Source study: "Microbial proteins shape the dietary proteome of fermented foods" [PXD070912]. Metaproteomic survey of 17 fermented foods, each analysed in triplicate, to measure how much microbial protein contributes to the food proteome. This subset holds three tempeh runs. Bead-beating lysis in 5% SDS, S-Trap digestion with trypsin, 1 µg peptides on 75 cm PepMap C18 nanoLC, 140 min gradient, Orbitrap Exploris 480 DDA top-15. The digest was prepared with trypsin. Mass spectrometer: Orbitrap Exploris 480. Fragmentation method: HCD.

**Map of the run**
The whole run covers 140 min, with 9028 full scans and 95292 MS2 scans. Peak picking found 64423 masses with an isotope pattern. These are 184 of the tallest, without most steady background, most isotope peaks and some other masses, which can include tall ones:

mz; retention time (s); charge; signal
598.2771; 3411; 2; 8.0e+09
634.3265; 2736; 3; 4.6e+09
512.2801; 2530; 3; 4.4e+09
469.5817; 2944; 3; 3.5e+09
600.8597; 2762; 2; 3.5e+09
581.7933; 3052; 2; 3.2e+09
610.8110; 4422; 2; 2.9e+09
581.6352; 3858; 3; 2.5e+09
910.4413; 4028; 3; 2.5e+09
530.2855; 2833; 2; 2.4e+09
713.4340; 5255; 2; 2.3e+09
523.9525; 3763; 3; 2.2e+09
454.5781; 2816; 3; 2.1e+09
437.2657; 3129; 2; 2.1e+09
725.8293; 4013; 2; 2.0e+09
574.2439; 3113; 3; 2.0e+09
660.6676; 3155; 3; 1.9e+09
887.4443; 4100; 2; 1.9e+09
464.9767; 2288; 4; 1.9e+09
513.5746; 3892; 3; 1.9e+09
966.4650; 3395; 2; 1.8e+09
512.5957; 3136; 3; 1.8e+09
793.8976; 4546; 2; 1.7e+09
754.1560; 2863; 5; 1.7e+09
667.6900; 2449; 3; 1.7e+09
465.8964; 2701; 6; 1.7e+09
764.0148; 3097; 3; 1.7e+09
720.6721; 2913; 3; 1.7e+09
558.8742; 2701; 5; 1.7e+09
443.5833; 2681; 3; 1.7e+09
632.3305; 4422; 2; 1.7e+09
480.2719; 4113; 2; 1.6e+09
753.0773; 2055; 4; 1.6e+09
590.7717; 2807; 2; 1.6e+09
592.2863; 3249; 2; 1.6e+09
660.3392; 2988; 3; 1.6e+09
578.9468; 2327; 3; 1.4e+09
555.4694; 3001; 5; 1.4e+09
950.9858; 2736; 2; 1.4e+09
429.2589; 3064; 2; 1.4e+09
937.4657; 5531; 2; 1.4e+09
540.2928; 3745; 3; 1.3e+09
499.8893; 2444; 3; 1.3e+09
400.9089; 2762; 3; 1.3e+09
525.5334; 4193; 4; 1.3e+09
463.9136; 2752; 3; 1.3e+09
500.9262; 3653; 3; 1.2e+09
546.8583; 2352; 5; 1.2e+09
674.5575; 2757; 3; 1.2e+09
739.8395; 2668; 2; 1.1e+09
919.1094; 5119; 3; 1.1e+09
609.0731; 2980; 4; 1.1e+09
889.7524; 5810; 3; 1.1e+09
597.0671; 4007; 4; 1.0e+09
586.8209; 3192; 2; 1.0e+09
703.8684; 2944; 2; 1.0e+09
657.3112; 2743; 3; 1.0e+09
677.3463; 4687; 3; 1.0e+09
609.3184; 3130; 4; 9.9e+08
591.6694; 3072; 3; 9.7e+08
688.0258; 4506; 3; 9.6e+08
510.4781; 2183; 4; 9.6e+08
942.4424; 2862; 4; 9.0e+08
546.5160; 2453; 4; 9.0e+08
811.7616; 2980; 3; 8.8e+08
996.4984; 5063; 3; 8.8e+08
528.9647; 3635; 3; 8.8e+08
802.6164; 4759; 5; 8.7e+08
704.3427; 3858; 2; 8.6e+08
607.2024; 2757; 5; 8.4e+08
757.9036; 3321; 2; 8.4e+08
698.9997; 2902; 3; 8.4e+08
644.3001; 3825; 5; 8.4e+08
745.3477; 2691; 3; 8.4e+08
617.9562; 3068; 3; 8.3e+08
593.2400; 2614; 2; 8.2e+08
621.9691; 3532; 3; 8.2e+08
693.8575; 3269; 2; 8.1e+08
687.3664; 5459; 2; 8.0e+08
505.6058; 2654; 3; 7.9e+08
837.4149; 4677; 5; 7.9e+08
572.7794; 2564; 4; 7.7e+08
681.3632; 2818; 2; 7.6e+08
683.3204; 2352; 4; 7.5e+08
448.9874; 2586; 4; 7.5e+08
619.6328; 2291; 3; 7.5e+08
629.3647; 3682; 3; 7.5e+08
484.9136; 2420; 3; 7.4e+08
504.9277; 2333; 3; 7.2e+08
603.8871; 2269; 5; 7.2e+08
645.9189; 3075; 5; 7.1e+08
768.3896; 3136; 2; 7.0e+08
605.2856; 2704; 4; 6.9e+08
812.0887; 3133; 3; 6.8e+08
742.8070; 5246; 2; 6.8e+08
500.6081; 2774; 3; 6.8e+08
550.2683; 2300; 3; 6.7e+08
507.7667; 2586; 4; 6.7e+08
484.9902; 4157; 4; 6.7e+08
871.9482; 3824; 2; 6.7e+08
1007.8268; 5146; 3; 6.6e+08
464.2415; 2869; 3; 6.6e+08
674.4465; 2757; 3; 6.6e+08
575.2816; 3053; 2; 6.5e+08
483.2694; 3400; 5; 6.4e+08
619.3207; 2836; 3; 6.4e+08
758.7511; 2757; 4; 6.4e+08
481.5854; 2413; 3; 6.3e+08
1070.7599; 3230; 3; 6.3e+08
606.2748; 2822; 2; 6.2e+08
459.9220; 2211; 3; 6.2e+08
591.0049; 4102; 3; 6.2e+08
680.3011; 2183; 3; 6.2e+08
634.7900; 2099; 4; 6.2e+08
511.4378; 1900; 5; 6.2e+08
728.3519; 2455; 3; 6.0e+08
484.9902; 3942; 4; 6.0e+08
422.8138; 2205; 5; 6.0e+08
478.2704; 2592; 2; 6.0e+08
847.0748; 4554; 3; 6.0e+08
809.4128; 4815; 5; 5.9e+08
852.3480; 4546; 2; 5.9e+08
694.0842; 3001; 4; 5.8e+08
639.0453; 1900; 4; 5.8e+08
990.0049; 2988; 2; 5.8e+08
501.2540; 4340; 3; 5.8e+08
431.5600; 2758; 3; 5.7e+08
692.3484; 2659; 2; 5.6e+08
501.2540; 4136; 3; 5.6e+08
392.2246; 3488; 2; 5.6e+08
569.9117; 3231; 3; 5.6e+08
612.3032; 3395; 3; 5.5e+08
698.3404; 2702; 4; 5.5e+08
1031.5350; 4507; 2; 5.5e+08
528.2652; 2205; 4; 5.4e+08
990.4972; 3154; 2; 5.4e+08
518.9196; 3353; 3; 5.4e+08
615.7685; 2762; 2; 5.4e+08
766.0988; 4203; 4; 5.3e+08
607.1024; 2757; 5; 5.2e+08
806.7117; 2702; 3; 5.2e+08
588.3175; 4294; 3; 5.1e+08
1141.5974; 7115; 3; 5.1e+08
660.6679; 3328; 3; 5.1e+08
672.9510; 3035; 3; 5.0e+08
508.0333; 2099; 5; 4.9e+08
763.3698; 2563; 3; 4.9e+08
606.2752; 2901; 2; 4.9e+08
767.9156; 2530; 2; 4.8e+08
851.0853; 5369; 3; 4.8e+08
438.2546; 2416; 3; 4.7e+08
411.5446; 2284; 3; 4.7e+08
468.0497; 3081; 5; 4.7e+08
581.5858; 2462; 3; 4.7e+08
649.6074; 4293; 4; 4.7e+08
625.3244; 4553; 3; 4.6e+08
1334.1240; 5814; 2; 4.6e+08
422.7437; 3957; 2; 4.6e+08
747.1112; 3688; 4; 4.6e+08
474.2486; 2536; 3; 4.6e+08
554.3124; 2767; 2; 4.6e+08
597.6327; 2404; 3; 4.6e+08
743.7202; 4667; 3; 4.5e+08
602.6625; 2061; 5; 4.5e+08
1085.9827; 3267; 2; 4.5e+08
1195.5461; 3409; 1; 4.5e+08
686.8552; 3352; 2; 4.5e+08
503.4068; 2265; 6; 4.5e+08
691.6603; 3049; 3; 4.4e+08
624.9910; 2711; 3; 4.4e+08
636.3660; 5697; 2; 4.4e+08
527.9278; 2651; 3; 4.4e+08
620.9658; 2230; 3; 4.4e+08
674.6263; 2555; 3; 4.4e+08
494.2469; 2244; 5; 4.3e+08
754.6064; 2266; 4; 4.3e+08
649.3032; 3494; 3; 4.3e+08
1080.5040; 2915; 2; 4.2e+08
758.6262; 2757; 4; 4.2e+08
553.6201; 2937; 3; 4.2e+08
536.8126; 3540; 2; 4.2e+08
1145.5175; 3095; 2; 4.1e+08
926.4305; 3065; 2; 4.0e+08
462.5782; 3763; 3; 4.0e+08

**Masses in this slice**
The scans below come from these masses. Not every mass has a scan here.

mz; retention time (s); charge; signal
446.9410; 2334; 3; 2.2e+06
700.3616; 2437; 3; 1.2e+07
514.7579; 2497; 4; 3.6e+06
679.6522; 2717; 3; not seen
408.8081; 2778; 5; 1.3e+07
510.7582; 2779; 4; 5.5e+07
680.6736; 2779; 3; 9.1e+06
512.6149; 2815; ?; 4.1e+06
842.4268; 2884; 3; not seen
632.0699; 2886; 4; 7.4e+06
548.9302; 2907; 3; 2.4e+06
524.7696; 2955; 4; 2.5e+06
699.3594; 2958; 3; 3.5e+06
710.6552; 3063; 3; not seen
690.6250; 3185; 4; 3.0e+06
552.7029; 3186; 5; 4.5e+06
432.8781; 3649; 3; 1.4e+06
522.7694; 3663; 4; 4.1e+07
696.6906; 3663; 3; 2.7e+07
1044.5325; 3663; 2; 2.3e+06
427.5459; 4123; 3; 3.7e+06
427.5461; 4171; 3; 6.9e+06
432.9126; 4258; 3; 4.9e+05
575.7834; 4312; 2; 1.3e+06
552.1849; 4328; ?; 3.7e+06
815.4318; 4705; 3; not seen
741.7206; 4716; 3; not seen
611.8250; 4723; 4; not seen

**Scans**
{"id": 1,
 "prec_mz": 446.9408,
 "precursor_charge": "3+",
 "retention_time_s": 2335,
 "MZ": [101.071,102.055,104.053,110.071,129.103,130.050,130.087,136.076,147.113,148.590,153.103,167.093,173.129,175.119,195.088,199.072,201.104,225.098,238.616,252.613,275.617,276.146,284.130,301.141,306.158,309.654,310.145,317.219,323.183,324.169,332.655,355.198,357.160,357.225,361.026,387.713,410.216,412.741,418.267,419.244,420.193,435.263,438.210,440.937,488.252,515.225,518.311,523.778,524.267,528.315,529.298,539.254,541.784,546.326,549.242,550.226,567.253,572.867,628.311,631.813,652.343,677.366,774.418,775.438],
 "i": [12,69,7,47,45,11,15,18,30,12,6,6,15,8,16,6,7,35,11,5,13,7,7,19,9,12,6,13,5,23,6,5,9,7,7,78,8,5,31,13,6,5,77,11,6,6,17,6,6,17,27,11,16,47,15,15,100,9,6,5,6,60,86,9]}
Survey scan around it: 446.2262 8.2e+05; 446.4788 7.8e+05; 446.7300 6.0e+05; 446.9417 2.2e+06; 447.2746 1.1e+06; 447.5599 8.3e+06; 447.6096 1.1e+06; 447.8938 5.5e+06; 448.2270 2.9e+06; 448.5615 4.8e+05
Sequences that fit:
1. GHKIKGTVVLMR	90%
Labelled peaks: 104.053 (Imm-M), 110.071 (Imm-H), 167.093 (a2+), 175.119 (y1+), 195.088 (b2+), 306.158 (y2+), 323.183 (b3+), 419.244 (y3+), 440.937 (precursor-H2O+++), 518.311 (y4+), 572.867 (y10++)

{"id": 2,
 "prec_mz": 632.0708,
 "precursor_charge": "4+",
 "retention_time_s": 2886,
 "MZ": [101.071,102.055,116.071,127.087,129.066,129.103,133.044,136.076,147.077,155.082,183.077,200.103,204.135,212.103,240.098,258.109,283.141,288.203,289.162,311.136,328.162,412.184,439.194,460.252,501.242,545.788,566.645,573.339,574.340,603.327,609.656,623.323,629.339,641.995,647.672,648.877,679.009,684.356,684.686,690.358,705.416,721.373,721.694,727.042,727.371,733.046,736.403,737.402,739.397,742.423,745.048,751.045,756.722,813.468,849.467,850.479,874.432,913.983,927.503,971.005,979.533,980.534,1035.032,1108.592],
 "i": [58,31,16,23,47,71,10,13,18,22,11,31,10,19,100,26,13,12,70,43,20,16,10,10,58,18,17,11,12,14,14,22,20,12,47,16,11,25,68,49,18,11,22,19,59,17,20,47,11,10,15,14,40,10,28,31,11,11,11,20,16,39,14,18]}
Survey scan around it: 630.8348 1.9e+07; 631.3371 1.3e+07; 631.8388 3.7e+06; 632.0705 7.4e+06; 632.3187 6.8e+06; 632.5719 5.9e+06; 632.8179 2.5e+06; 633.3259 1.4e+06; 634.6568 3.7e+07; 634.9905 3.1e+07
Sequences that fit:
1. EQAQQNEC[Carbamidomethyl]QIQKLNALKPDNR	99%
Labelled peaks: 101.071 (Imm-Q), 102.055 (a1+), 133.044 (Imm-C(cam)), 200.103 (QA internal), 240.098 (b2-H2O+), 258.109 (b2+), 289.162 (y2+), 311.136 (b3-H2O+), 328.162 (QAQ internal), 439.194 (b4-H2O+), 501.242 (y4+), 566.645 (y14+++), 609.656 (y15+++), 629.339 (y5+), 647.672 (y16+++), 648.877 (y11++), 690.358 (y17+++), 705.416 (y12++), 733.046 (y18+++), 742.423 (y6+), 756.722 (y19+++), 813.468 (y7+), 849.467 (y14++), 913.983 (y15++), 927.503 (y8+), 971.005 (y16++), 1035.032 (y17++)

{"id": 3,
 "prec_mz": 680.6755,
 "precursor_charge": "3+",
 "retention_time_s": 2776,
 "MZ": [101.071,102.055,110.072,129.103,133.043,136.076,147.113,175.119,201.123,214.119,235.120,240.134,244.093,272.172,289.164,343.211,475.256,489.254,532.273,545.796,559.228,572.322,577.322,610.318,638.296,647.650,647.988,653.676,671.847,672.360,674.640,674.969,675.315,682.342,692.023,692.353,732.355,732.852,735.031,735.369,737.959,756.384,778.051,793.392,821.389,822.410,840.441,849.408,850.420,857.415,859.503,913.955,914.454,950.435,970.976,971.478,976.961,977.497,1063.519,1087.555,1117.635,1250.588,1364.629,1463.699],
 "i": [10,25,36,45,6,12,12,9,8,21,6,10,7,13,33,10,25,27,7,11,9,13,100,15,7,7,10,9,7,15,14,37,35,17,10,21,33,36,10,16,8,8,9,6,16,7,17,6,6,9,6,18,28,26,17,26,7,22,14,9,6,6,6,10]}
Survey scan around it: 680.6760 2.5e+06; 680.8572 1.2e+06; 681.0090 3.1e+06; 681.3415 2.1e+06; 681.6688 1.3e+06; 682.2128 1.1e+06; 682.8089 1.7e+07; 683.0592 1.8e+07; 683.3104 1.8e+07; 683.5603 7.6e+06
Sequences that fit:
1. VNLERPMHLEEDPHAPR	99%
Labelled peaks: 102.055 (Imm-E), 110.072 (Imm-H), 175.119 (y1+), 214.119 (b2+), 235.120 (PH internal), 272.172 (y2+), 289.164 (y5++), 343.211 (y3+), 489.254 (b8++), 545.796 (b9++), 577.322 (y5+), 610.318 (b10++), 647.650 (y16+++), 647.988 (y16+++ iso1), 692.353 (y6+), 732.355 (b12++), 732.852 (b12++ iso1), 821.389 (y7+), 840.441 (b7+), 849.408 (b14++), 857.415 (y14++), 913.955 (y15++), 914.454 (y15++ iso1), 950.435 (y8+), 970.976 (y16++), 971.478 (y16++ iso1), 977.497 (b8+), 1063.519 (y9+), 1463.699 (b12+)

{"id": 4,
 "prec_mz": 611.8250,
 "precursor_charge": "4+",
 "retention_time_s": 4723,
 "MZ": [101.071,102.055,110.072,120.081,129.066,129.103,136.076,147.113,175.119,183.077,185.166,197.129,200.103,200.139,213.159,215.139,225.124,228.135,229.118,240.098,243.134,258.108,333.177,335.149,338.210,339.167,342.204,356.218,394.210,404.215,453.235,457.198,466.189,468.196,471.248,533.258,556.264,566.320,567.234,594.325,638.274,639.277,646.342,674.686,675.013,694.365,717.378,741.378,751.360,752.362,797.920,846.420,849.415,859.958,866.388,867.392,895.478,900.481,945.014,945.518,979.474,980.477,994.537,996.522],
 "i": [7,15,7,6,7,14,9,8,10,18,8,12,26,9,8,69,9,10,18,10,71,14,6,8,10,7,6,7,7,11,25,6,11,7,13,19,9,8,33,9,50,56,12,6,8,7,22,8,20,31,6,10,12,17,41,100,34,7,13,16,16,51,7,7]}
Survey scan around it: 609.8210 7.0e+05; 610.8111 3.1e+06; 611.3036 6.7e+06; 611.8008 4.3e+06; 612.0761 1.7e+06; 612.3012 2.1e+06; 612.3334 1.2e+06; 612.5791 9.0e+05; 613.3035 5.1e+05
Sequences that fit:
1. AQEQVVAGTLHHLTLEAIEAGEK	99%
Labelled peaks: 101.071 (Imm-Q), 102.055 (Imm-E), 110.072 (Imm-H), 129.103 (y1-H2O+), 147.113 (y1+), 183.077 (b2-NH3+), 200.103 (b2+), 228.135 (VAG internal), 240.098 (EAG-H2O internal), 258.108 (EAG internal), 333.177 (y3+), 404.215 (y4+), 471.248 (y9-H2O++), 533.258 (y5+), 646.342 (y6+), 717.378 (y7+), 846.420 (y8+), 859.958 (y16++), 895.478 (y17++), 945.014 (y18++), 945.518 (y18++ iso1), 994.537 (y19++)
Likely co-fragmented peptide: ELINLATMC[Carbamidomethyl]R, 2+, precursor 610.81. Ions: 175.119 (y1+), 243.134 (b2+), 335.149 (y2+), 356.218 (b3+), 466.189 (y3+), 567.234 (y4+), 638.274 (y5+), 751.360 (y6+)

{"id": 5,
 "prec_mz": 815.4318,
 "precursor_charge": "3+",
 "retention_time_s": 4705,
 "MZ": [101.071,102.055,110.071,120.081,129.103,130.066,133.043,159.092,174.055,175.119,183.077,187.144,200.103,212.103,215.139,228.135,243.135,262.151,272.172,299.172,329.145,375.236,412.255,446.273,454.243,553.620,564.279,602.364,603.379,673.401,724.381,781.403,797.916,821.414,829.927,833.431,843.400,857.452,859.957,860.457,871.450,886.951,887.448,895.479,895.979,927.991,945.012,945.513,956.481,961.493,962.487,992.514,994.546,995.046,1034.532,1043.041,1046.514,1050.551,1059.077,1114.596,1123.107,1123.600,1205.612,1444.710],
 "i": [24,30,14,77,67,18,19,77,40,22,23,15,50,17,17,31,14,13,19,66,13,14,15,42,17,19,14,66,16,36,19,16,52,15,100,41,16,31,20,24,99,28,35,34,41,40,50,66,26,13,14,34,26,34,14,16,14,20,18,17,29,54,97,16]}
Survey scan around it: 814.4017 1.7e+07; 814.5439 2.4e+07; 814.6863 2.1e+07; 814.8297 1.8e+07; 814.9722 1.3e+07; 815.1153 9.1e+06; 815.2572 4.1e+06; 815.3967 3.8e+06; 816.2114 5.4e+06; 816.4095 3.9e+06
Same neutral mass as scan 4, in a different charge state and at about the same time. The peaks in common include that scan's b2+, y16++, y17++, y18++ and y19++.
Sequences that fit:
1. AQEQVVAGTLHHLTLEAIEAGEK	90%
Labelled peaks: 101.071 (Imm-Q), 102.055 (Imm-E), 110.071 (Imm-H), 129.103 (y1-H2O+), 183.077 (b2-NH3+), 200.103 (b2+), 329.145 (b3+), 724.381 (y13++), 859.957 (y16++), 860.457 (y16++ iso1), 895.479 (y17++), 895.979 (y17++ iso1), 945.012 (y18++), 945.513 (y18++ iso1), 994.546 (y19++), 995.046 (y19++ iso1), 1123.107 (y21++), 1123.600 (y21++ iso1)

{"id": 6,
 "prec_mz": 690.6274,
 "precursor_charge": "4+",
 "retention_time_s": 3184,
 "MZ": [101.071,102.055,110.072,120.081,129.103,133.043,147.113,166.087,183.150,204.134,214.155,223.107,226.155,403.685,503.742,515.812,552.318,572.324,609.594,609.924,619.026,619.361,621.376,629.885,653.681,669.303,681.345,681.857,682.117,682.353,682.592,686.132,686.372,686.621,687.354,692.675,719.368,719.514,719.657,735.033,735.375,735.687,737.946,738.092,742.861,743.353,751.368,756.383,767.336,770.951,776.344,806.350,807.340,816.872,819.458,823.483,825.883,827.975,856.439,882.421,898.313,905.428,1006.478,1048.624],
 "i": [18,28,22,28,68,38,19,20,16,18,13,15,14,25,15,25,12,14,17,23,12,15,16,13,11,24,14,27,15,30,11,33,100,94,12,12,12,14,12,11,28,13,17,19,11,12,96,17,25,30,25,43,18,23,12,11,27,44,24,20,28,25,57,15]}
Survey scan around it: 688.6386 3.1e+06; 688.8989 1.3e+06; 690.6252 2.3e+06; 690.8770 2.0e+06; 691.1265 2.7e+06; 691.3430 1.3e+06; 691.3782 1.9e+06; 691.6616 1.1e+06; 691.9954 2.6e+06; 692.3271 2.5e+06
Sequences that fit:
1. QLLRPGTGPKPIPGQNVTVHC[Carbamidomethyl]TGFGK	90%
Labelled peaks: 101.071 (a1+), 110.072 (Imm-H), 120.081 (Imm-F), 129.103 (y1-H2O+), 133.043 (Imm-C(cam)), 147.113 (y1+), 204.134 (y2+), 214.155 (a2+), 226.155 (PK internal), 403.685 (y7++), 503.742 (y9++), 515.812 (b10-H2O++), 552.318 (b16+++), 619.026 (b18+++), 619.361 (b18+++ iso1), 621.376 (b12-NH3++), 629.885 (b12++), 669.303 (y6+), 686.372 (precursor-NH3++++), 686.621 (precursor-NH3++++ iso1), 751.368 (y14++), 770.951 (b15++), 819.458 (b16-NH3++), 823.483 (b8+), 827.975 (b16++), 856.439 (y16++), 905.428 (y8+), 1006.478 (y9+), 1048.624 (b10+)

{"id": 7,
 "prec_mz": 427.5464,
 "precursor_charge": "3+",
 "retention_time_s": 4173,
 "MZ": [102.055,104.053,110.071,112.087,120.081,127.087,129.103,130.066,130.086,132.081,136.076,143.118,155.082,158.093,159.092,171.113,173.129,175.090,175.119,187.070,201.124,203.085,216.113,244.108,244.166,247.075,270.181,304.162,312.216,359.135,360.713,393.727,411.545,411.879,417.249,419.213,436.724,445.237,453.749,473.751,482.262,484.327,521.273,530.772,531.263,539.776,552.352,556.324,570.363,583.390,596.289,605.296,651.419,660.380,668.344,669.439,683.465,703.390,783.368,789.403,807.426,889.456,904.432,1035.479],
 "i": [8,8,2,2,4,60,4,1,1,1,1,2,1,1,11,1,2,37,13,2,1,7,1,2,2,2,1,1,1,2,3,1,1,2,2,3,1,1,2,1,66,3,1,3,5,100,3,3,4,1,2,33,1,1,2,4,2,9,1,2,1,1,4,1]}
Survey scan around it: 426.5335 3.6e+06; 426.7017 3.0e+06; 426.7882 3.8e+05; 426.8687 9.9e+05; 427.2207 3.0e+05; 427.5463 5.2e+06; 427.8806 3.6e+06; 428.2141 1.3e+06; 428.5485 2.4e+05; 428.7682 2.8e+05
Sequences that fit:
1. AMDGWFRLER	99%
Labelled peaks: 102.055 (Imm-E), 104.053 (Imm-M), 112.087 (Imm-R-NH3), 120.081 (Imm-F), 158.093 (y1-NH3+), 159.092 (Imm-W), 175.090 (a2+), 175.119 (y1+), 203.085 (b2+), 216.113 (GW-CO internal), 244.108 (GW internal), 247.075 (MD internal), 304.162 (y2+), 359.135 (DGW internal), 360.713 (y5++), 417.249 (y3+), 445.237 (y6-NH3++), 453.749 (y6++), 473.751 (y7-NH3++), 482.262 (y7++), 530.772 (y8-H2O++), 531.263 (y8-NH3++), 539.776 (y8++), 556.324 (y4-NH3+), 596.289 (y9-H2O++), 605.296 (y9++), 703.390 (y5-NH3+)

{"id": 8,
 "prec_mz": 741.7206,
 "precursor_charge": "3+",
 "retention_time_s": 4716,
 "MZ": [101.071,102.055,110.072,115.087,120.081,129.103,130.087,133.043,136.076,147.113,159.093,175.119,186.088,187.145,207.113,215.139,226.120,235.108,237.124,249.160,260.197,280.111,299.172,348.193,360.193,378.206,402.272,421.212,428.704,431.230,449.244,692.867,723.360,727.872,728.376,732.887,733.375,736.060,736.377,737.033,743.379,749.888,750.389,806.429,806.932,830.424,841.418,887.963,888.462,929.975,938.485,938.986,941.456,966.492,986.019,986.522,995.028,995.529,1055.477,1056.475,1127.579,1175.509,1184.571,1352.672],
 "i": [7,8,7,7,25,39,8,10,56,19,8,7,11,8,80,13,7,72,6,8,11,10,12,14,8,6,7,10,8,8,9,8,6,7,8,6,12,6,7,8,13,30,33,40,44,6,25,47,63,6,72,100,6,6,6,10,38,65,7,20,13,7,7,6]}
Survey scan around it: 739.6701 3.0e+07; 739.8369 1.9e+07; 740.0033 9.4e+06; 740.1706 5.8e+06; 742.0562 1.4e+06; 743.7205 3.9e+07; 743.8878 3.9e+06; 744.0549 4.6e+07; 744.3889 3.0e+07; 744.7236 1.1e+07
Sequences that fit:
1. AYLTYLNTRPPSWEEAAIK	99%
Labelled peaks: 102.055 (Imm-E), 129.103 (y1-H2O+), 130.087 (y1-NH3+), 136.076 (Imm-Y), 147.113 (y1+), 159.093 (Imm-W), 187.145 (LT-CO internal), 207.113 (a2+), 215.139 (LT internal), 235.108 (b2+), 260.197 (y2+), 348.193 (b3+), 360.193 (YLT-H2O internal), 378.206 (YLT internal), 402.272 (y4+), 431.230 (b4-H2O+), 449.244 (b4+), 692.867 (y12++), 749.888 (y13++), 750.389 (y13++ iso1), 806.429 (y14++), 806.932 (y14++ iso1), 887.963 (y15++), 888.462 (y15++ iso1), 929.975 (y16-NH3++), 938.485 (y16++), 938.986 (y16++ iso1), 986.019 (y17-H2O++), 986.522 (y17-NH3++), 995.028 (y17++), 995.529 (y17++ iso1), 1127.579 (y10+)

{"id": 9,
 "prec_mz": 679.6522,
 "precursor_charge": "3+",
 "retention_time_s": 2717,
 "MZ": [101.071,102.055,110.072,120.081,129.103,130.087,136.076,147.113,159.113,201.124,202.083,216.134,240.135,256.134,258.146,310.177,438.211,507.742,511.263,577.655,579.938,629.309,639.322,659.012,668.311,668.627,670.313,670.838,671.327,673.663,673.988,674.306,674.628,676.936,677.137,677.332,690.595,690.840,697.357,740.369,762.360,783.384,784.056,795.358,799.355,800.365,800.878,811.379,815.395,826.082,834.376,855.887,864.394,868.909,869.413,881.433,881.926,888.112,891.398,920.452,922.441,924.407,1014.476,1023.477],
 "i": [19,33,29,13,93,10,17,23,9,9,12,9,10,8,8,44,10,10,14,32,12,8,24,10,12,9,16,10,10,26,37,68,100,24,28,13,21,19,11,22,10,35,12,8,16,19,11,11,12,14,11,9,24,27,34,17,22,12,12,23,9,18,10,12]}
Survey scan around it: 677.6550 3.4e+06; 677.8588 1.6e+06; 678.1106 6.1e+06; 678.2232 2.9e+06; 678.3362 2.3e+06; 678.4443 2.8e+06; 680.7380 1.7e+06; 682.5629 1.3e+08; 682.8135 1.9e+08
Sequences that fit:
1. NSVHLEDEVSKETSGDYK	99%
Labelled peaks: 102.055 (Imm-E), 110.072 (Imm-H), 129.103 (y1-H2O+), 130.087 (y1-NH3+), 136.076 (Imm-Y), 147.113 (y1+), 202.083 (b2+), 310.177 (y2+), 438.211 (b4+), 507.742 (y9++), 795.358 (b7+), 799.355 (y7+), 864.394 (b16++), 868.909 (y15++), 869.413 (y15++ iso1), 924.407 (b8+), 1014.476 (y9+), 1023.477 (b9+)

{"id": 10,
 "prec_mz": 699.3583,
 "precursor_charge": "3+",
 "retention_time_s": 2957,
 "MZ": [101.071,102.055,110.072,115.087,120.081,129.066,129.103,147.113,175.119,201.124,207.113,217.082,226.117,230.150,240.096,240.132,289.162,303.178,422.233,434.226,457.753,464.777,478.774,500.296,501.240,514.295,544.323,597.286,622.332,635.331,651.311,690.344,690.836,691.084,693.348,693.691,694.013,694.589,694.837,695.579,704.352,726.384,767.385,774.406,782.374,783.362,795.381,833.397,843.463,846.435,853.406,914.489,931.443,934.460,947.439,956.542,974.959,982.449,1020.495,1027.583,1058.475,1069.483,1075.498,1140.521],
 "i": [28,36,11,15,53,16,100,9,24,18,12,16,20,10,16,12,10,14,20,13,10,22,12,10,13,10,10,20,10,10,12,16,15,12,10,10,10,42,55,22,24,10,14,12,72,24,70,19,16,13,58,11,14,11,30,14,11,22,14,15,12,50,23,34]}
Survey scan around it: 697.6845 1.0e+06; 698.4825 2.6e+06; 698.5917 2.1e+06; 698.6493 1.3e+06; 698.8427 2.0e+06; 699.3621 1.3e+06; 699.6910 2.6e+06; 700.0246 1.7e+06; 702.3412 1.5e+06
Sequences that fit:
1. TKEKLQDIASEAGQYSAEK	99%
Labelled peaks: 101.071 (Imm-Q), 102.055 (Imm-E), 129.103 (y1-H2O+), 147.113 (y1+), 230.150 (b2+), 422.233 (b7++), 434.226 (y4+), 478.774 (b8++), 514.295 (b9++), 597.286 (y5+), 622.332 (b11++), 693.348 (precursor-H2O+++), 782.374 (y7+), 843.463 (b7+), 853.406 (y8+), 956.542 (b8+), 982.449 (y9+), 1027.583 (b9+), 1069.483 (y10+), 1140.521 (y11+)

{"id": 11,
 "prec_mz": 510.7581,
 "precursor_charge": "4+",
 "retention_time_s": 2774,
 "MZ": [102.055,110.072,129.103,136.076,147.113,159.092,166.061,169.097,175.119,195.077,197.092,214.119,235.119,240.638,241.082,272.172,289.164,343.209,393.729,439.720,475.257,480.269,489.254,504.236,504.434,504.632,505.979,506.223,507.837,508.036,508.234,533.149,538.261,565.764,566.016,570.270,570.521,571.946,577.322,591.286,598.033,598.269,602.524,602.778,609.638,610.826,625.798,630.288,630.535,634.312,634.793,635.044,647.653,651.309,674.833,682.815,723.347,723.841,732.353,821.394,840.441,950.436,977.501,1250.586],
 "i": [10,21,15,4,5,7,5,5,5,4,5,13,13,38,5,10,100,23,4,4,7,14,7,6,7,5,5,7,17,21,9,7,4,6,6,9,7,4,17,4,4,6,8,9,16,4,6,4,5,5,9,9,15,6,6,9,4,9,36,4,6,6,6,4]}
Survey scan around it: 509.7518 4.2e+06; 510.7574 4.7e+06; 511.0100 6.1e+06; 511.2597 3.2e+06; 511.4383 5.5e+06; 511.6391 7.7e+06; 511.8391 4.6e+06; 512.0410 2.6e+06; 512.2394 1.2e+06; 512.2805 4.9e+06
The same neutral mass as scan 3, at another charge and at about the same time. Shared peaks include scan 3's y1+, y2+, y3+, y5+, y5++, y7+, y8+ and y16+++.
Sequences that fit:
1. VNLERPMHLEEDPHAPR	99%
Labelled peaks: 102.055 (Imm-E), 110.072 (Imm-H), 169.097 (AP internal), 175.119 (y1+), 197.092 (b2-NH3+), 214.119 (b2+), 235.119 (PH internal), 240.638 (y4++), 272.172 (y2+), 289.164 (y5++), 343.209 (y3+), 480.269 (y4+), 489.254 (b8++), 571.946 (y14+++), 577.322 (y5+), 609.638 (y15+++), 647.653 (y16+++), 674.833 (b11++), 723.347 (b12-H2O++), 723.841 (b12-NH3++), 732.353 (b12++), 821.394 (y7+), 840.441 (b7+), 950.436 (y8+), 977.501 (b8+)

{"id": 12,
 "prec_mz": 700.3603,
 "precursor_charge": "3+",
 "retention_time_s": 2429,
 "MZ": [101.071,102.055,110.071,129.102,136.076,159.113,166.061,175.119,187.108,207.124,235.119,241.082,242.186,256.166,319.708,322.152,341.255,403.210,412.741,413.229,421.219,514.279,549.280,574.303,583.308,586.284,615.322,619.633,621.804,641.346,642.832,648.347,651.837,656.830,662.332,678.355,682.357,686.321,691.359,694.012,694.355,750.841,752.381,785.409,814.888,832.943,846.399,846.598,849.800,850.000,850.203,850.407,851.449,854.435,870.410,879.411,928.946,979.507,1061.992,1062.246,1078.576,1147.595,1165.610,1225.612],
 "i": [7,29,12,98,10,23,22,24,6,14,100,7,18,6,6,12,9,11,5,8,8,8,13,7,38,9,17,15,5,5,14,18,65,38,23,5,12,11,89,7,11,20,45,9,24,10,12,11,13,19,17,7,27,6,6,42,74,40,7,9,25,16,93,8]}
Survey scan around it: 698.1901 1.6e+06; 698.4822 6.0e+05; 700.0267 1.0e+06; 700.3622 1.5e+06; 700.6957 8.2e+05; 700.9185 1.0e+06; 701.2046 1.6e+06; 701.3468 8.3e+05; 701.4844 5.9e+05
Sequences that fit:
1. [Acetyl]-MTTQVPPHSVQVHTTTHR	90%
Labelled peaks: 101.071 (Imm-Q), 110.071 (Imm-H), 175.119 (y1+), 322.152 (PHS internal), 413.229 (y3+), 421.219 (PHSV internal), 514.279 (y4+), 549.280 (PHSVQ internal), 574.303 (y10-H2O++), 583.308 (y10++), 615.322 (y5+), 642.832 (y11-H2O++), 648.347 (PHSVQV internal), 651.837 (y11++), 691.359 (y12-H2O++), 694.355 (precursor-H2O+++), 752.381 (y6+), 851.449 (y7+), 979.507 (y8+), 1078.576 (y9+), 1147.595 (y10-H2O+), 1165.610 (y10+)

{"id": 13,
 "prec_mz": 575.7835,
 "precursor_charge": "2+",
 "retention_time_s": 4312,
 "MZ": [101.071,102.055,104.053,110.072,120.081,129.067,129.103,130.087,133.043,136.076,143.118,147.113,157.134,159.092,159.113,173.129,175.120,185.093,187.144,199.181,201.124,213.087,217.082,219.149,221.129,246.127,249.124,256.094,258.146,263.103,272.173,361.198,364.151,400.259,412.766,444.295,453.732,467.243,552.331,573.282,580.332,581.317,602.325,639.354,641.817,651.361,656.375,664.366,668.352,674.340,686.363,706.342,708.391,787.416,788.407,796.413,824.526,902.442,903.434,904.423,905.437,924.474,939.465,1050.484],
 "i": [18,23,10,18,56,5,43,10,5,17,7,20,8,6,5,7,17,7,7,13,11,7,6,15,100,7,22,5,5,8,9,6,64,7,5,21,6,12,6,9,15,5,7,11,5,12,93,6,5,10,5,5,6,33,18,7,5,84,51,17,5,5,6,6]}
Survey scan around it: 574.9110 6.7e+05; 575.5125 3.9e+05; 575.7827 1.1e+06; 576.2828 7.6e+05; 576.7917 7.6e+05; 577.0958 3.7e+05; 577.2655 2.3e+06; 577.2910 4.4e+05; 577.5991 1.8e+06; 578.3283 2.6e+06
Sequences that fit:
1. TFDMPDGVIR	99%
Labelled peaks: 104.053 (Imm-M), 120.081 (Imm-F), 175.120 (y1+), 185.093 (PD-CO internal), 213.087 (PD internal), 221.129 (a2+), 249.124 (b2+), 263.103 (FD internal), 364.151 (b3+), 444.295 (y4+), 639.354 (y6-NH3+), 656.375 (y6+), 787.416 (y7+), 902.442 (y8+)

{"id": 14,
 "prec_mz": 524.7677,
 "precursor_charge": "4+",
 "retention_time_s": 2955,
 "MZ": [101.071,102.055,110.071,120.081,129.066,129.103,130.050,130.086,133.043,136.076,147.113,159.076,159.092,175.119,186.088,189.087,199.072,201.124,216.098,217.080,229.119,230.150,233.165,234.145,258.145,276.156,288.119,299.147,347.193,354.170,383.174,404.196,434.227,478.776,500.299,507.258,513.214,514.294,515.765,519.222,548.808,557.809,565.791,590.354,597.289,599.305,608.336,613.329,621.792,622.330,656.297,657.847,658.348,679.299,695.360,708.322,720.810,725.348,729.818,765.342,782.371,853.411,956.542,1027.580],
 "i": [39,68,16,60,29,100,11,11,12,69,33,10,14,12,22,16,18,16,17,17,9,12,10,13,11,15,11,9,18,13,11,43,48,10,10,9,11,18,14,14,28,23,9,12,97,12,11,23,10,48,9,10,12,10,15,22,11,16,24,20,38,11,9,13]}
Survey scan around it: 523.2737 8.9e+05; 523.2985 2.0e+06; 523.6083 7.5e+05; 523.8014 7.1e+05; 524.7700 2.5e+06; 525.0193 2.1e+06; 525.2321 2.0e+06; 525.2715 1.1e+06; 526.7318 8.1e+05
The same neutral mass as scan 10, in a different charge state and at about the same time. Shared peaks include scan 10's b9+, b9++, b11++, y1+, y4+, y5+, y7+ and y8+.
Sequences that fit:
1. TKEKLQDIASEAGQYSAEK	99%
Labelled peaks: 101.071 (Imm-Q), 102.055 (Imm-E), 129.066 (AG internal), 129.103 (y1-H2O+), 130.086 (y1-NH3+), 136.076 (Imm-Y), 147.113 (y1+), 159.076 (AS internal), 186.088 (GQ internal), 189.087 (SE-CO internal), 199.072 (SE-H2O internal), 201.124 (DI-CO internal), 217.080 (SE internal), 229.119 (DI internal), 230.150 (b2+), 258.145 (y2-H2O+), 276.156 (y2+), 288.119 (ASE internal), 299.147 (y5++), 347.193 (y3+), 354.170 (y6-H2O++), 383.174 (y7-NH3++), 434.227 (y4+), 478.776 (b8++), 514.294 (b9++), 548.808 (b10-H2O++), 557.809 (b10++), 597.289 (y5+), 613.329 (b11-H2O++), 622.330 (b11++), 657.847 (b12++), 658.348 (b12++ iso1), 708.322 (y6-NH3+), 725.348 (y6+), 765.342 (y7-NH3+), 782.371 (y7+), 853.411 (y8+), 956.542 (b8+), 1027.580 (b9+)

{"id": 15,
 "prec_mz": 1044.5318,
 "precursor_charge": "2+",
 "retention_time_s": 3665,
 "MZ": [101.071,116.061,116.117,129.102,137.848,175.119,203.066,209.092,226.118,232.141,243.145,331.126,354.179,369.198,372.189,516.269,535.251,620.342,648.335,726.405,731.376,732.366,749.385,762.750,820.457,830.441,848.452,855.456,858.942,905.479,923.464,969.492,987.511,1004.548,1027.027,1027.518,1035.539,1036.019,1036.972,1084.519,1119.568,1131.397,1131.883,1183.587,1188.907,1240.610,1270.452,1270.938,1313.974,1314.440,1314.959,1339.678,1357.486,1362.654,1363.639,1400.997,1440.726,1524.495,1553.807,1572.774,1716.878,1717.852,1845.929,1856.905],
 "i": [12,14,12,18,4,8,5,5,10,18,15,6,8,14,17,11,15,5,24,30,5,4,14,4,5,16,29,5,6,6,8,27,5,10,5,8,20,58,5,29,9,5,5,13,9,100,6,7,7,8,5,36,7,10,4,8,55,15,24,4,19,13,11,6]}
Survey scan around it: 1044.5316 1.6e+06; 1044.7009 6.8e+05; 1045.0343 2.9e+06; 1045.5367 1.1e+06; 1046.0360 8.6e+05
Sequences that fit:
1. NKEYLTVGVDNEPIFHGR	99%
Labelled peaks: 175.119 (y1+), 226.118 (b2-NH3+), 232.141 (y2+), 243.145 (b2+), 354.179 (b3-H2O+), 369.198 (y3+), 372.189 (b3+), 516.269 (y4+), 535.251 (b4+), 620.342 (a5+), 648.335 (b5+), 726.405 (y6+), 731.376 (b6-H2O+), 732.366 (b6-NH3+), 749.385 (b6+), 820.457 (a7+), 830.441 (b7-H2O+), 848.452 (b7+), 855.456 (y7+), 858.942 (y15++), 905.479 (b8+), 923.464 (y16++), 969.492 (y8+), 987.511 (y17++), 1004.548 (b9+), 1036.019 (precursor-NH3++), 1084.519 (y9+), 1119.568 (b10+), 1183.587 (y10+), 1240.610 (y11+), 1339.678 (y12+), 1362.654 (b12+), 1440.726 (y13+), 1553.807 (y14+), 1716.878 (y15+), 1845.929 (y16+), 1856.905 (b16+)

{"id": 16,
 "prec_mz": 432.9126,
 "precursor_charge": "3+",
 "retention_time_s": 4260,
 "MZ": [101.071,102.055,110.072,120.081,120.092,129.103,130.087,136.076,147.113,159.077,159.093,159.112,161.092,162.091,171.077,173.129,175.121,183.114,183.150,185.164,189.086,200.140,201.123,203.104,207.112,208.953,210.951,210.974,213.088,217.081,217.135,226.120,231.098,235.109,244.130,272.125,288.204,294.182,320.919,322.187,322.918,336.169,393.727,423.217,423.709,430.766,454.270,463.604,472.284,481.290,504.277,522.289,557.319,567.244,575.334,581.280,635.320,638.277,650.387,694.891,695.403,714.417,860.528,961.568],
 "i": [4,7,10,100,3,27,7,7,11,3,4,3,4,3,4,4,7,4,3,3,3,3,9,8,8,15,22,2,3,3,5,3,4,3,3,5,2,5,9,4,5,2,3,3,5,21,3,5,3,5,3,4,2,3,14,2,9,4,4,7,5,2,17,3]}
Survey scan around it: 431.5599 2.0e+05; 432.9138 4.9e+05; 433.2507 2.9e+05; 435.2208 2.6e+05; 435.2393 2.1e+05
Sequences that fit:
1. FSTTPLKDIFK	99%
Labelled peaks: 120.081 (Imm-F), 129.103 (y1-H2O+), 130.087 (y1-NH3+), 147.113 (y1+), 161.092 (ST-CO internal), 171.077 (ST-H2O internal), 189.086 (ST internal), 203.104 (TT internal), 207.112 (a2+), 235.109 (b2+), 244.130 (KD internal), 294.182 (y2+), 430.766 (y7++), 454.270 (PLKD internal), 472.284 (y8-H2O++), 481.290 (y8++), 504.277 (y4-H2O+), 522.289 (y4+), 575.334 (y10++), 650.387 (y5+), 714.417 (PLKDIF internal), 860.528 (y7+), 961.568 (y8+)

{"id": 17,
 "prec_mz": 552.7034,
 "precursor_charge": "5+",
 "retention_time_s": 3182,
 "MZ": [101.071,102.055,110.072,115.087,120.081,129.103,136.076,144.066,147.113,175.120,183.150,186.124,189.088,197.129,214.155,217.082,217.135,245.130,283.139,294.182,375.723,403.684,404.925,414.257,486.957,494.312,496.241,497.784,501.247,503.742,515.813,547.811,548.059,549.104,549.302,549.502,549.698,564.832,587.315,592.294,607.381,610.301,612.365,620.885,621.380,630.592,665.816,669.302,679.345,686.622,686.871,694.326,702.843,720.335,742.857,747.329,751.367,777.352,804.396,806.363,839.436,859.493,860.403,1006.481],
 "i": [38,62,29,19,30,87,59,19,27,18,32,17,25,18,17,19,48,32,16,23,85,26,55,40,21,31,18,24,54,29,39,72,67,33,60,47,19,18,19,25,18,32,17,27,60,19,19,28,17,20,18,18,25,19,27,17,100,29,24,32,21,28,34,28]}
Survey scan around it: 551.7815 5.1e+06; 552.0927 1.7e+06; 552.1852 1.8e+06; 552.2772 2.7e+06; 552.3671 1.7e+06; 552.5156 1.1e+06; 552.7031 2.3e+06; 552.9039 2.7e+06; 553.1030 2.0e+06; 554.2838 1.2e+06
The same neutral mass as scan 6, at another charge and at about the same time. The peaks in common include that scan's y1+, y6+, y7++, y9+, y9++ and y14++.
Sequences that fit:
1. QLLRPGTGPKPIPGQNVTVHC[Carbamidomethyl]TGFGK	90%
Labelled peaks: 101.071 (a1+), 110.072 (Imm-H), 120.081 (Imm-F), 129.103 (y1-H2O+), 147.113 (y1+), 186.124 (y2-H2O+), 214.155 (a2+), 283.139 (PGQ internal), 403.684 (y7++), 494.312 (b4-NH3+), 501.247 (y14+++), 503.742 (y9++), 515.813 (b10-H2O++), 549.104 (precursor-H2O^5), 549.302 (precursor-NH3^5), 549.502 (precursor-NH3^5 iso1), 549.698 (precursor-NH3^5 iso2), 564.832 (b11-NH3++), 610.301 (y11++), 620.885 (b12-H2O++), 621.380 (b12-NH3++), 665.816 (y12-NH3++), 669.302 (y6+), 694.326 (y13-NH3++), 702.843 (y13++), 742.857 (y14-NH3++), 751.367 (y14++), 806.363 (y7+), 1006.481 (y9+)

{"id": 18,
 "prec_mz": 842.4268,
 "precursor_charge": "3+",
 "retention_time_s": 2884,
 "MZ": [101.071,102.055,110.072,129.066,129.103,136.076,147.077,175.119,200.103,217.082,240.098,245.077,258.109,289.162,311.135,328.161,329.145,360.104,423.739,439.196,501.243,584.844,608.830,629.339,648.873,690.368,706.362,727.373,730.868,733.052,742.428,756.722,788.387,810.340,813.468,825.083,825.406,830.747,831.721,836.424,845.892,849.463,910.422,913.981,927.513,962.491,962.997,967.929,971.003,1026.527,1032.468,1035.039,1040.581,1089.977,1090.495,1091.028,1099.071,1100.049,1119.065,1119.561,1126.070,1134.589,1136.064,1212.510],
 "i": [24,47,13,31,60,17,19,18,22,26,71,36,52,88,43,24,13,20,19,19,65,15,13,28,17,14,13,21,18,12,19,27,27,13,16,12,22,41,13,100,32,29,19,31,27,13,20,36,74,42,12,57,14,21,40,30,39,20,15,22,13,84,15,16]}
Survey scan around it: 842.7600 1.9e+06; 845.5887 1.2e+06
Same neutral mass as scan 2, at another charge and at about the same time. Recurring here: that scan's y7+, y8+, y11++, y14++, y15++, y16++, y17++ and y19+++.
Sequences that fit:
1. EQAQQNEC[Carbamidomethyl]QIQKLNALKPDNR	99%
Labelled peaks: 101.071 (Imm-Q), 102.055 (a1+), 175.119 (y1+), 200.103 (QA internal), 240.098 (b2-H2O+), 258.109 (b2+), 289.162 (y2+), 311.135 (b3-H2O+), 328.161 (QAQ internal), 329.145 (b3+), 439.196 (b4-H2O+), 501.243 (y4+), 584.844 (y10++), 629.339 (y5+), 648.873 (y11++), 742.428 (y6+), 756.722 (y19+++), 810.340 (b7-H2O+), 813.468 (y7+), 836.424 (precursor-H2O+++), 849.463 (y14++), 913.981 (y15++), 927.513 (y8+), 962.491 (y16-NH3++), 962.997 (y16-NH3++ iso1), 971.003 (y16++), 1026.527 (y17-NH3++), 1035.039 (y17++), 1040.581 (y9+), 1099.071 (y18++), 1119.065 (b19++), 1119.561 (b19++ iso1), 1126.070 (y19-NH3++), 1134.589 (y19++), 1212.510 (b10-NH3+)

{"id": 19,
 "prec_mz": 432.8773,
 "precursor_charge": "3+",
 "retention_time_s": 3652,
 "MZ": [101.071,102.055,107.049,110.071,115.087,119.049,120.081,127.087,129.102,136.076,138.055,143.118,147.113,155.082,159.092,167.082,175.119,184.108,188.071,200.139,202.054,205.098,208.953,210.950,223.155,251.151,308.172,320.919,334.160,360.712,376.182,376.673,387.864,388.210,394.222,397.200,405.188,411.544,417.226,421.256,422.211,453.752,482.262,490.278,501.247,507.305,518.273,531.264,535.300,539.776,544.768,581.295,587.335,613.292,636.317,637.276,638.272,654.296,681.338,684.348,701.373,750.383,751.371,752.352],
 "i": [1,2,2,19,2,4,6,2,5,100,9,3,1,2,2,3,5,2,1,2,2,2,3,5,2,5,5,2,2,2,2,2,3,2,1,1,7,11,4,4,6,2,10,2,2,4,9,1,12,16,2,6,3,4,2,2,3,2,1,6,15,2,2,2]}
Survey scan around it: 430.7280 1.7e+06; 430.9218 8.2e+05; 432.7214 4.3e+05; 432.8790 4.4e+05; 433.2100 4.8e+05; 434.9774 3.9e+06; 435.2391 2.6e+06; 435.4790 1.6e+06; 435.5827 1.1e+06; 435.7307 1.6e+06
Against scan 7, this peptide measures about 15.99 Da heavier. Recurring here: that scan's y1+, y5++, y6++, y7++ and y8++. Shifted by that mass, divided by the ion's charge: scan 7's y9++ to 613.292.
Sequences that fit:
1. AM[Oxidation]DGWFRLER	90%
Labelled peaks: 102.055 (Imm-E), 120.081 (Imm-F), 155.082 (b2-CH4SO+), 159.092 (Imm-W), 175.119 (y1+), 360.712 (y5++), 411.544 (precursor-CH4SO+++), 453.752 (y6++), 482.262 (y7++), 531.264 (y8-NH3++), 539.776 (y8++), 581.295 (y9-CH4SO++), 613.292 (y9++)

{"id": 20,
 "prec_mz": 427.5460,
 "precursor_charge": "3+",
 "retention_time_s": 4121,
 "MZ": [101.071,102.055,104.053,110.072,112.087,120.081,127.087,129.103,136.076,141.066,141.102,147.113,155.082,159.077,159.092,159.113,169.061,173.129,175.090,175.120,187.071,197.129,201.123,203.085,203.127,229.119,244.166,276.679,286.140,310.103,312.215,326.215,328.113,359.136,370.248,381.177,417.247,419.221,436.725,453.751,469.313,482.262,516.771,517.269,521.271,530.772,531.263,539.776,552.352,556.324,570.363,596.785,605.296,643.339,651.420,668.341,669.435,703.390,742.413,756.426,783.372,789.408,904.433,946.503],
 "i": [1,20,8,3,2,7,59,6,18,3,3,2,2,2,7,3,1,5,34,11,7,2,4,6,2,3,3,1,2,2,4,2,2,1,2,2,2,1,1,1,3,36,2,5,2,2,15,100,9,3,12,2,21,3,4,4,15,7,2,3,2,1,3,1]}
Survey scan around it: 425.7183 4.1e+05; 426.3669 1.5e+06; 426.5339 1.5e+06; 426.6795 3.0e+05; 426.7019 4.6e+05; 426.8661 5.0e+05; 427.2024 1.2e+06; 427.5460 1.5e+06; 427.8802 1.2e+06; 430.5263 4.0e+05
Same precursor as scan 7. Recurring here: that scan's b2+, y1+, y3+, y6++, y7++, y8++ and y9++.
Sequences that fit:
1. AMDGWFRLER	99%
Labelled peaks: 102.055 (Imm-E), 104.053 (Imm-M), 112.087 (Imm-R-NH3), 120.081 (Imm-F), 159.092 (Imm-W), 175.090 (a2+), 175.120 (y1+), 203.085 (b2+), 359.136 (DGW internal), 417.247 (y3+), 453.751 (y6++), 482.262 (y7++), 530.772 (y8-H2O++), 531.263 (y8-NH3++), 539.776 (y8++), 556.324 (y4-NH3+), 596.785 (y9-NH3++), 605.296 (y9++), 703.390 (y5-NH3+)

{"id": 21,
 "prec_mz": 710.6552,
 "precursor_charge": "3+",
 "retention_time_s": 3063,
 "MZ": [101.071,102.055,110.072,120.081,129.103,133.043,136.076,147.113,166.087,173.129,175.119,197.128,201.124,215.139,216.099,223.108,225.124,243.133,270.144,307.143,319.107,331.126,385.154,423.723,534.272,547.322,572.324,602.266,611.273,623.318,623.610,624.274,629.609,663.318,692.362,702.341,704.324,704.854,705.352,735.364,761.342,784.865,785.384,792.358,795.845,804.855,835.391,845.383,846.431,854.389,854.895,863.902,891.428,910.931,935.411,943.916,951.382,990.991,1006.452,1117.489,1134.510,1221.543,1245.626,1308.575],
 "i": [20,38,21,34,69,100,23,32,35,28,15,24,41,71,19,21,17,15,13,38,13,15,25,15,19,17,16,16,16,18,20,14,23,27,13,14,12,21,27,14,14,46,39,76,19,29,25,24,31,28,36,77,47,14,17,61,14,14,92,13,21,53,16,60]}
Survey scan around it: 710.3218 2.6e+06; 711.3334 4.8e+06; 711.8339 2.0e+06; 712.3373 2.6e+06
Sequences that fit:
1. ELC[Carbamidomethyl]GTC[Carbamidomethyl]YTDMITHGNKTK at M+1	90%
Labelled peaks: 102.055 (a1+), 110.072 (Imm-H), 129.103 (y1-H2O+), 133.043 (Imm-C(cam)), 136.076 (Imm-Y), 147.113 (y1+), 215.139 (a2+), 225.124 (b2-H2O+), 243.133 (b2+), 319.107 (C[Carbamidomethyl]GT internal), 385.154 (b3-H2O+), 547.322 (y5+), 623.318 (y11++), 629.609 (y16+++), 704.324 (precursor-H2O+++), 704.854 (y12++), 705.352 (y12++ iso1), 784.865 (y13++), 835.391 (y14++), 854.895 (y15-H2O++), 863.902 (y15++), 935.411 (y16-NH3++), 943.916 (y16++), 1245.626 (y11+)

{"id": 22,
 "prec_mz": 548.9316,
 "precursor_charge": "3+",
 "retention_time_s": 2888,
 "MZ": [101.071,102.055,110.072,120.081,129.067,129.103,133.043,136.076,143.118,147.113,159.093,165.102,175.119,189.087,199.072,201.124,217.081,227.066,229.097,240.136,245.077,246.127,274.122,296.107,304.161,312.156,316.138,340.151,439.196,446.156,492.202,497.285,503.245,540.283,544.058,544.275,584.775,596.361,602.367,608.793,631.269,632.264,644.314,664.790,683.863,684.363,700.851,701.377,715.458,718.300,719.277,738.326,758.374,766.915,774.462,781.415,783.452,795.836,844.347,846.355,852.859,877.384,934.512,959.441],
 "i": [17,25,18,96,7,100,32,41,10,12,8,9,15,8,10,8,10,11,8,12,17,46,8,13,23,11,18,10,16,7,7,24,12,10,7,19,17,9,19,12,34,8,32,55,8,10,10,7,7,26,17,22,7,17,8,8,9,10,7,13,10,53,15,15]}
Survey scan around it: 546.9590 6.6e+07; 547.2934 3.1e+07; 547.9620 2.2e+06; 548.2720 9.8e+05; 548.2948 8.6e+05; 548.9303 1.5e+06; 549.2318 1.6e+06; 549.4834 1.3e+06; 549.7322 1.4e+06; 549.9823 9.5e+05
Sequences that fit:
1. EDIAEKLQSPDDER	99%
Labelled peaks: 101.071 (Imm-Q), 102.055 (a1+), 175.119 (y1+), 217.081 (a2+), 227.066 (b2-H2O+), 245.077 (b2+), 304.161 (y2+), 316.138 (y5++), 340.151 (b3-H2O+), 544.275 (y9++), 608.793 (y10++), 631.269 (y5+), 644.314 (y11++), 700.851 (y12++), 718.300 (y6+), 758.374 (y13++), 781.415 (b7-H2O+), 846.355 (y7+), 959.441 (y8+)

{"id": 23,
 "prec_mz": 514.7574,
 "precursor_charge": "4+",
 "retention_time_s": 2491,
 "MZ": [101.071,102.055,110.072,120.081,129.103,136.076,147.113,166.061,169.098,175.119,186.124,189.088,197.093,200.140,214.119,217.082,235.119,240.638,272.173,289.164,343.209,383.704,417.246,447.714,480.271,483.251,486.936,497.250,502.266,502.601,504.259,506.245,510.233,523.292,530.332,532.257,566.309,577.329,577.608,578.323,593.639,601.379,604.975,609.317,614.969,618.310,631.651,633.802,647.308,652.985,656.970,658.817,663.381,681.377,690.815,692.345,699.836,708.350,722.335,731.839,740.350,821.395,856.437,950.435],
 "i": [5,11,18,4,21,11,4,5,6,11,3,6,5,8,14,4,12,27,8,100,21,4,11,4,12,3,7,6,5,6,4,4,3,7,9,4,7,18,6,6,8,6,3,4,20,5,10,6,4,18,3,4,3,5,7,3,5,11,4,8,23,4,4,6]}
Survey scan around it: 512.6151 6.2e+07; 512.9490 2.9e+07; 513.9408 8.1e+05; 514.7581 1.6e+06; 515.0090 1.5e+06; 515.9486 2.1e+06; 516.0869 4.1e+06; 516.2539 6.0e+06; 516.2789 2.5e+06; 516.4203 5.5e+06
Relative to scan 3, this peptide measures about 16.00 Da heavier. Recurring here: scan 3's y1+, y2+, y3+, y5+, y5++, y6+, y7+ and y8+. Moved by the same mass, divided by the ion's charge: scan 3's b7+ to 856.437, b8++ to 497.250, b10++ to 618.310, b12++ to 740.350, y16+++ to 652.985.
Sequences that fit:
1. VNLERPM[Oxidation]HLEEDPHAPR	99%
Labelled peaks: 102.055 (Imm-E), 110.072 (Imm-H), 169.098 (AP internal), 175.119 (y1+), 186.124 (a2+), 197.093 (b2-NH3+), 214.119 (b2+), 235.119 (PH internal), 240.638 (y4++), 272.173 (y2+), 289.164 (y5++), 343.209 (y3+), 480.271 (y4+), 497.250 (b8++), 532.257 (y9++), 577.329 (y5+), 609.317 (b10-H2O++), 614.969 (y15+++), 618.310 (b10++), 652.985 (y16+++), 692.345 (y6+), 731.839 (b12-NH3++), 740.350 (b12++), 821.395 (y7+), 856.437 (b7+), 950.435 (y8+)

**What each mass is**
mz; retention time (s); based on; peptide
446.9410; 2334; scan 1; GHKIKGTVVLMR
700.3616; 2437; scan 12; [Acetyl]-MTTQVPPHSVQVHTTTHR
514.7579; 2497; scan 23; VNLERPM[Oxidation]HLEEDPHAPR
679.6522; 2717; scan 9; NSVHLEDEVSKETSGDYK
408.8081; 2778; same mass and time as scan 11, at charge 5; VNLERPMHLEEDPHAPR
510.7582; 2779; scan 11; VNLERPMHLEEDPHAPR
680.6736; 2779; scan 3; VNLERPMHLEEDPHAPR
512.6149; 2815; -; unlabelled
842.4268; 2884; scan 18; EQAQQNEC[Carbamidomethyl]QIQKLNALKPDNR
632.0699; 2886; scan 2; EQAQQNEC[Carbamidomethyl]QIQKLNALKPDNR
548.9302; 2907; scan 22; EDIAEKLQSPDDER
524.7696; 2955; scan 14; TKEKLQDIASEAGQYSAEK
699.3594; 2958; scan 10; TKEKLQDIASEAGQYSAEK
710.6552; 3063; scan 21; ELC[Carbamidomethyl]GTC[Carbamidomethyl]YTDMITHGNKTK at M+1
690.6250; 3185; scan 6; QLLRPGTGPKPIPGQNVTVHC[Carbamidomethyl]TGFGK
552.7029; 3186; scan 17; QLLRPGTGPKPIPGQNVTVHC[Carbamidomethyl]TGFGK
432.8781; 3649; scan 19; AM[Oxidation]DGWFRLER
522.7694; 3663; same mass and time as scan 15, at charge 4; NKEYLTVGVDNEPIFHGR
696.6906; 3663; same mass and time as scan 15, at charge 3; NKEYLTVGVDNEPIFHGR
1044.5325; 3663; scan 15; NKEYLTVGVDNEPIFHGR
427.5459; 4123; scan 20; AMDGWFRLER
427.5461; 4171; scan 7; AMDGWFRLER
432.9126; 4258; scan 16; FSTTPLKDIFK
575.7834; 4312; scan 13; TFDMPDGVIR
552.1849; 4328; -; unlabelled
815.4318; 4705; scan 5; AQEQVVAGTLHHLTLEAIEAGEK
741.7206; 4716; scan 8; AYLTYLNTRPPSWEEAAIK
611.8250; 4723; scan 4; AQEQVVAGTLHHLTLEAIEAGEK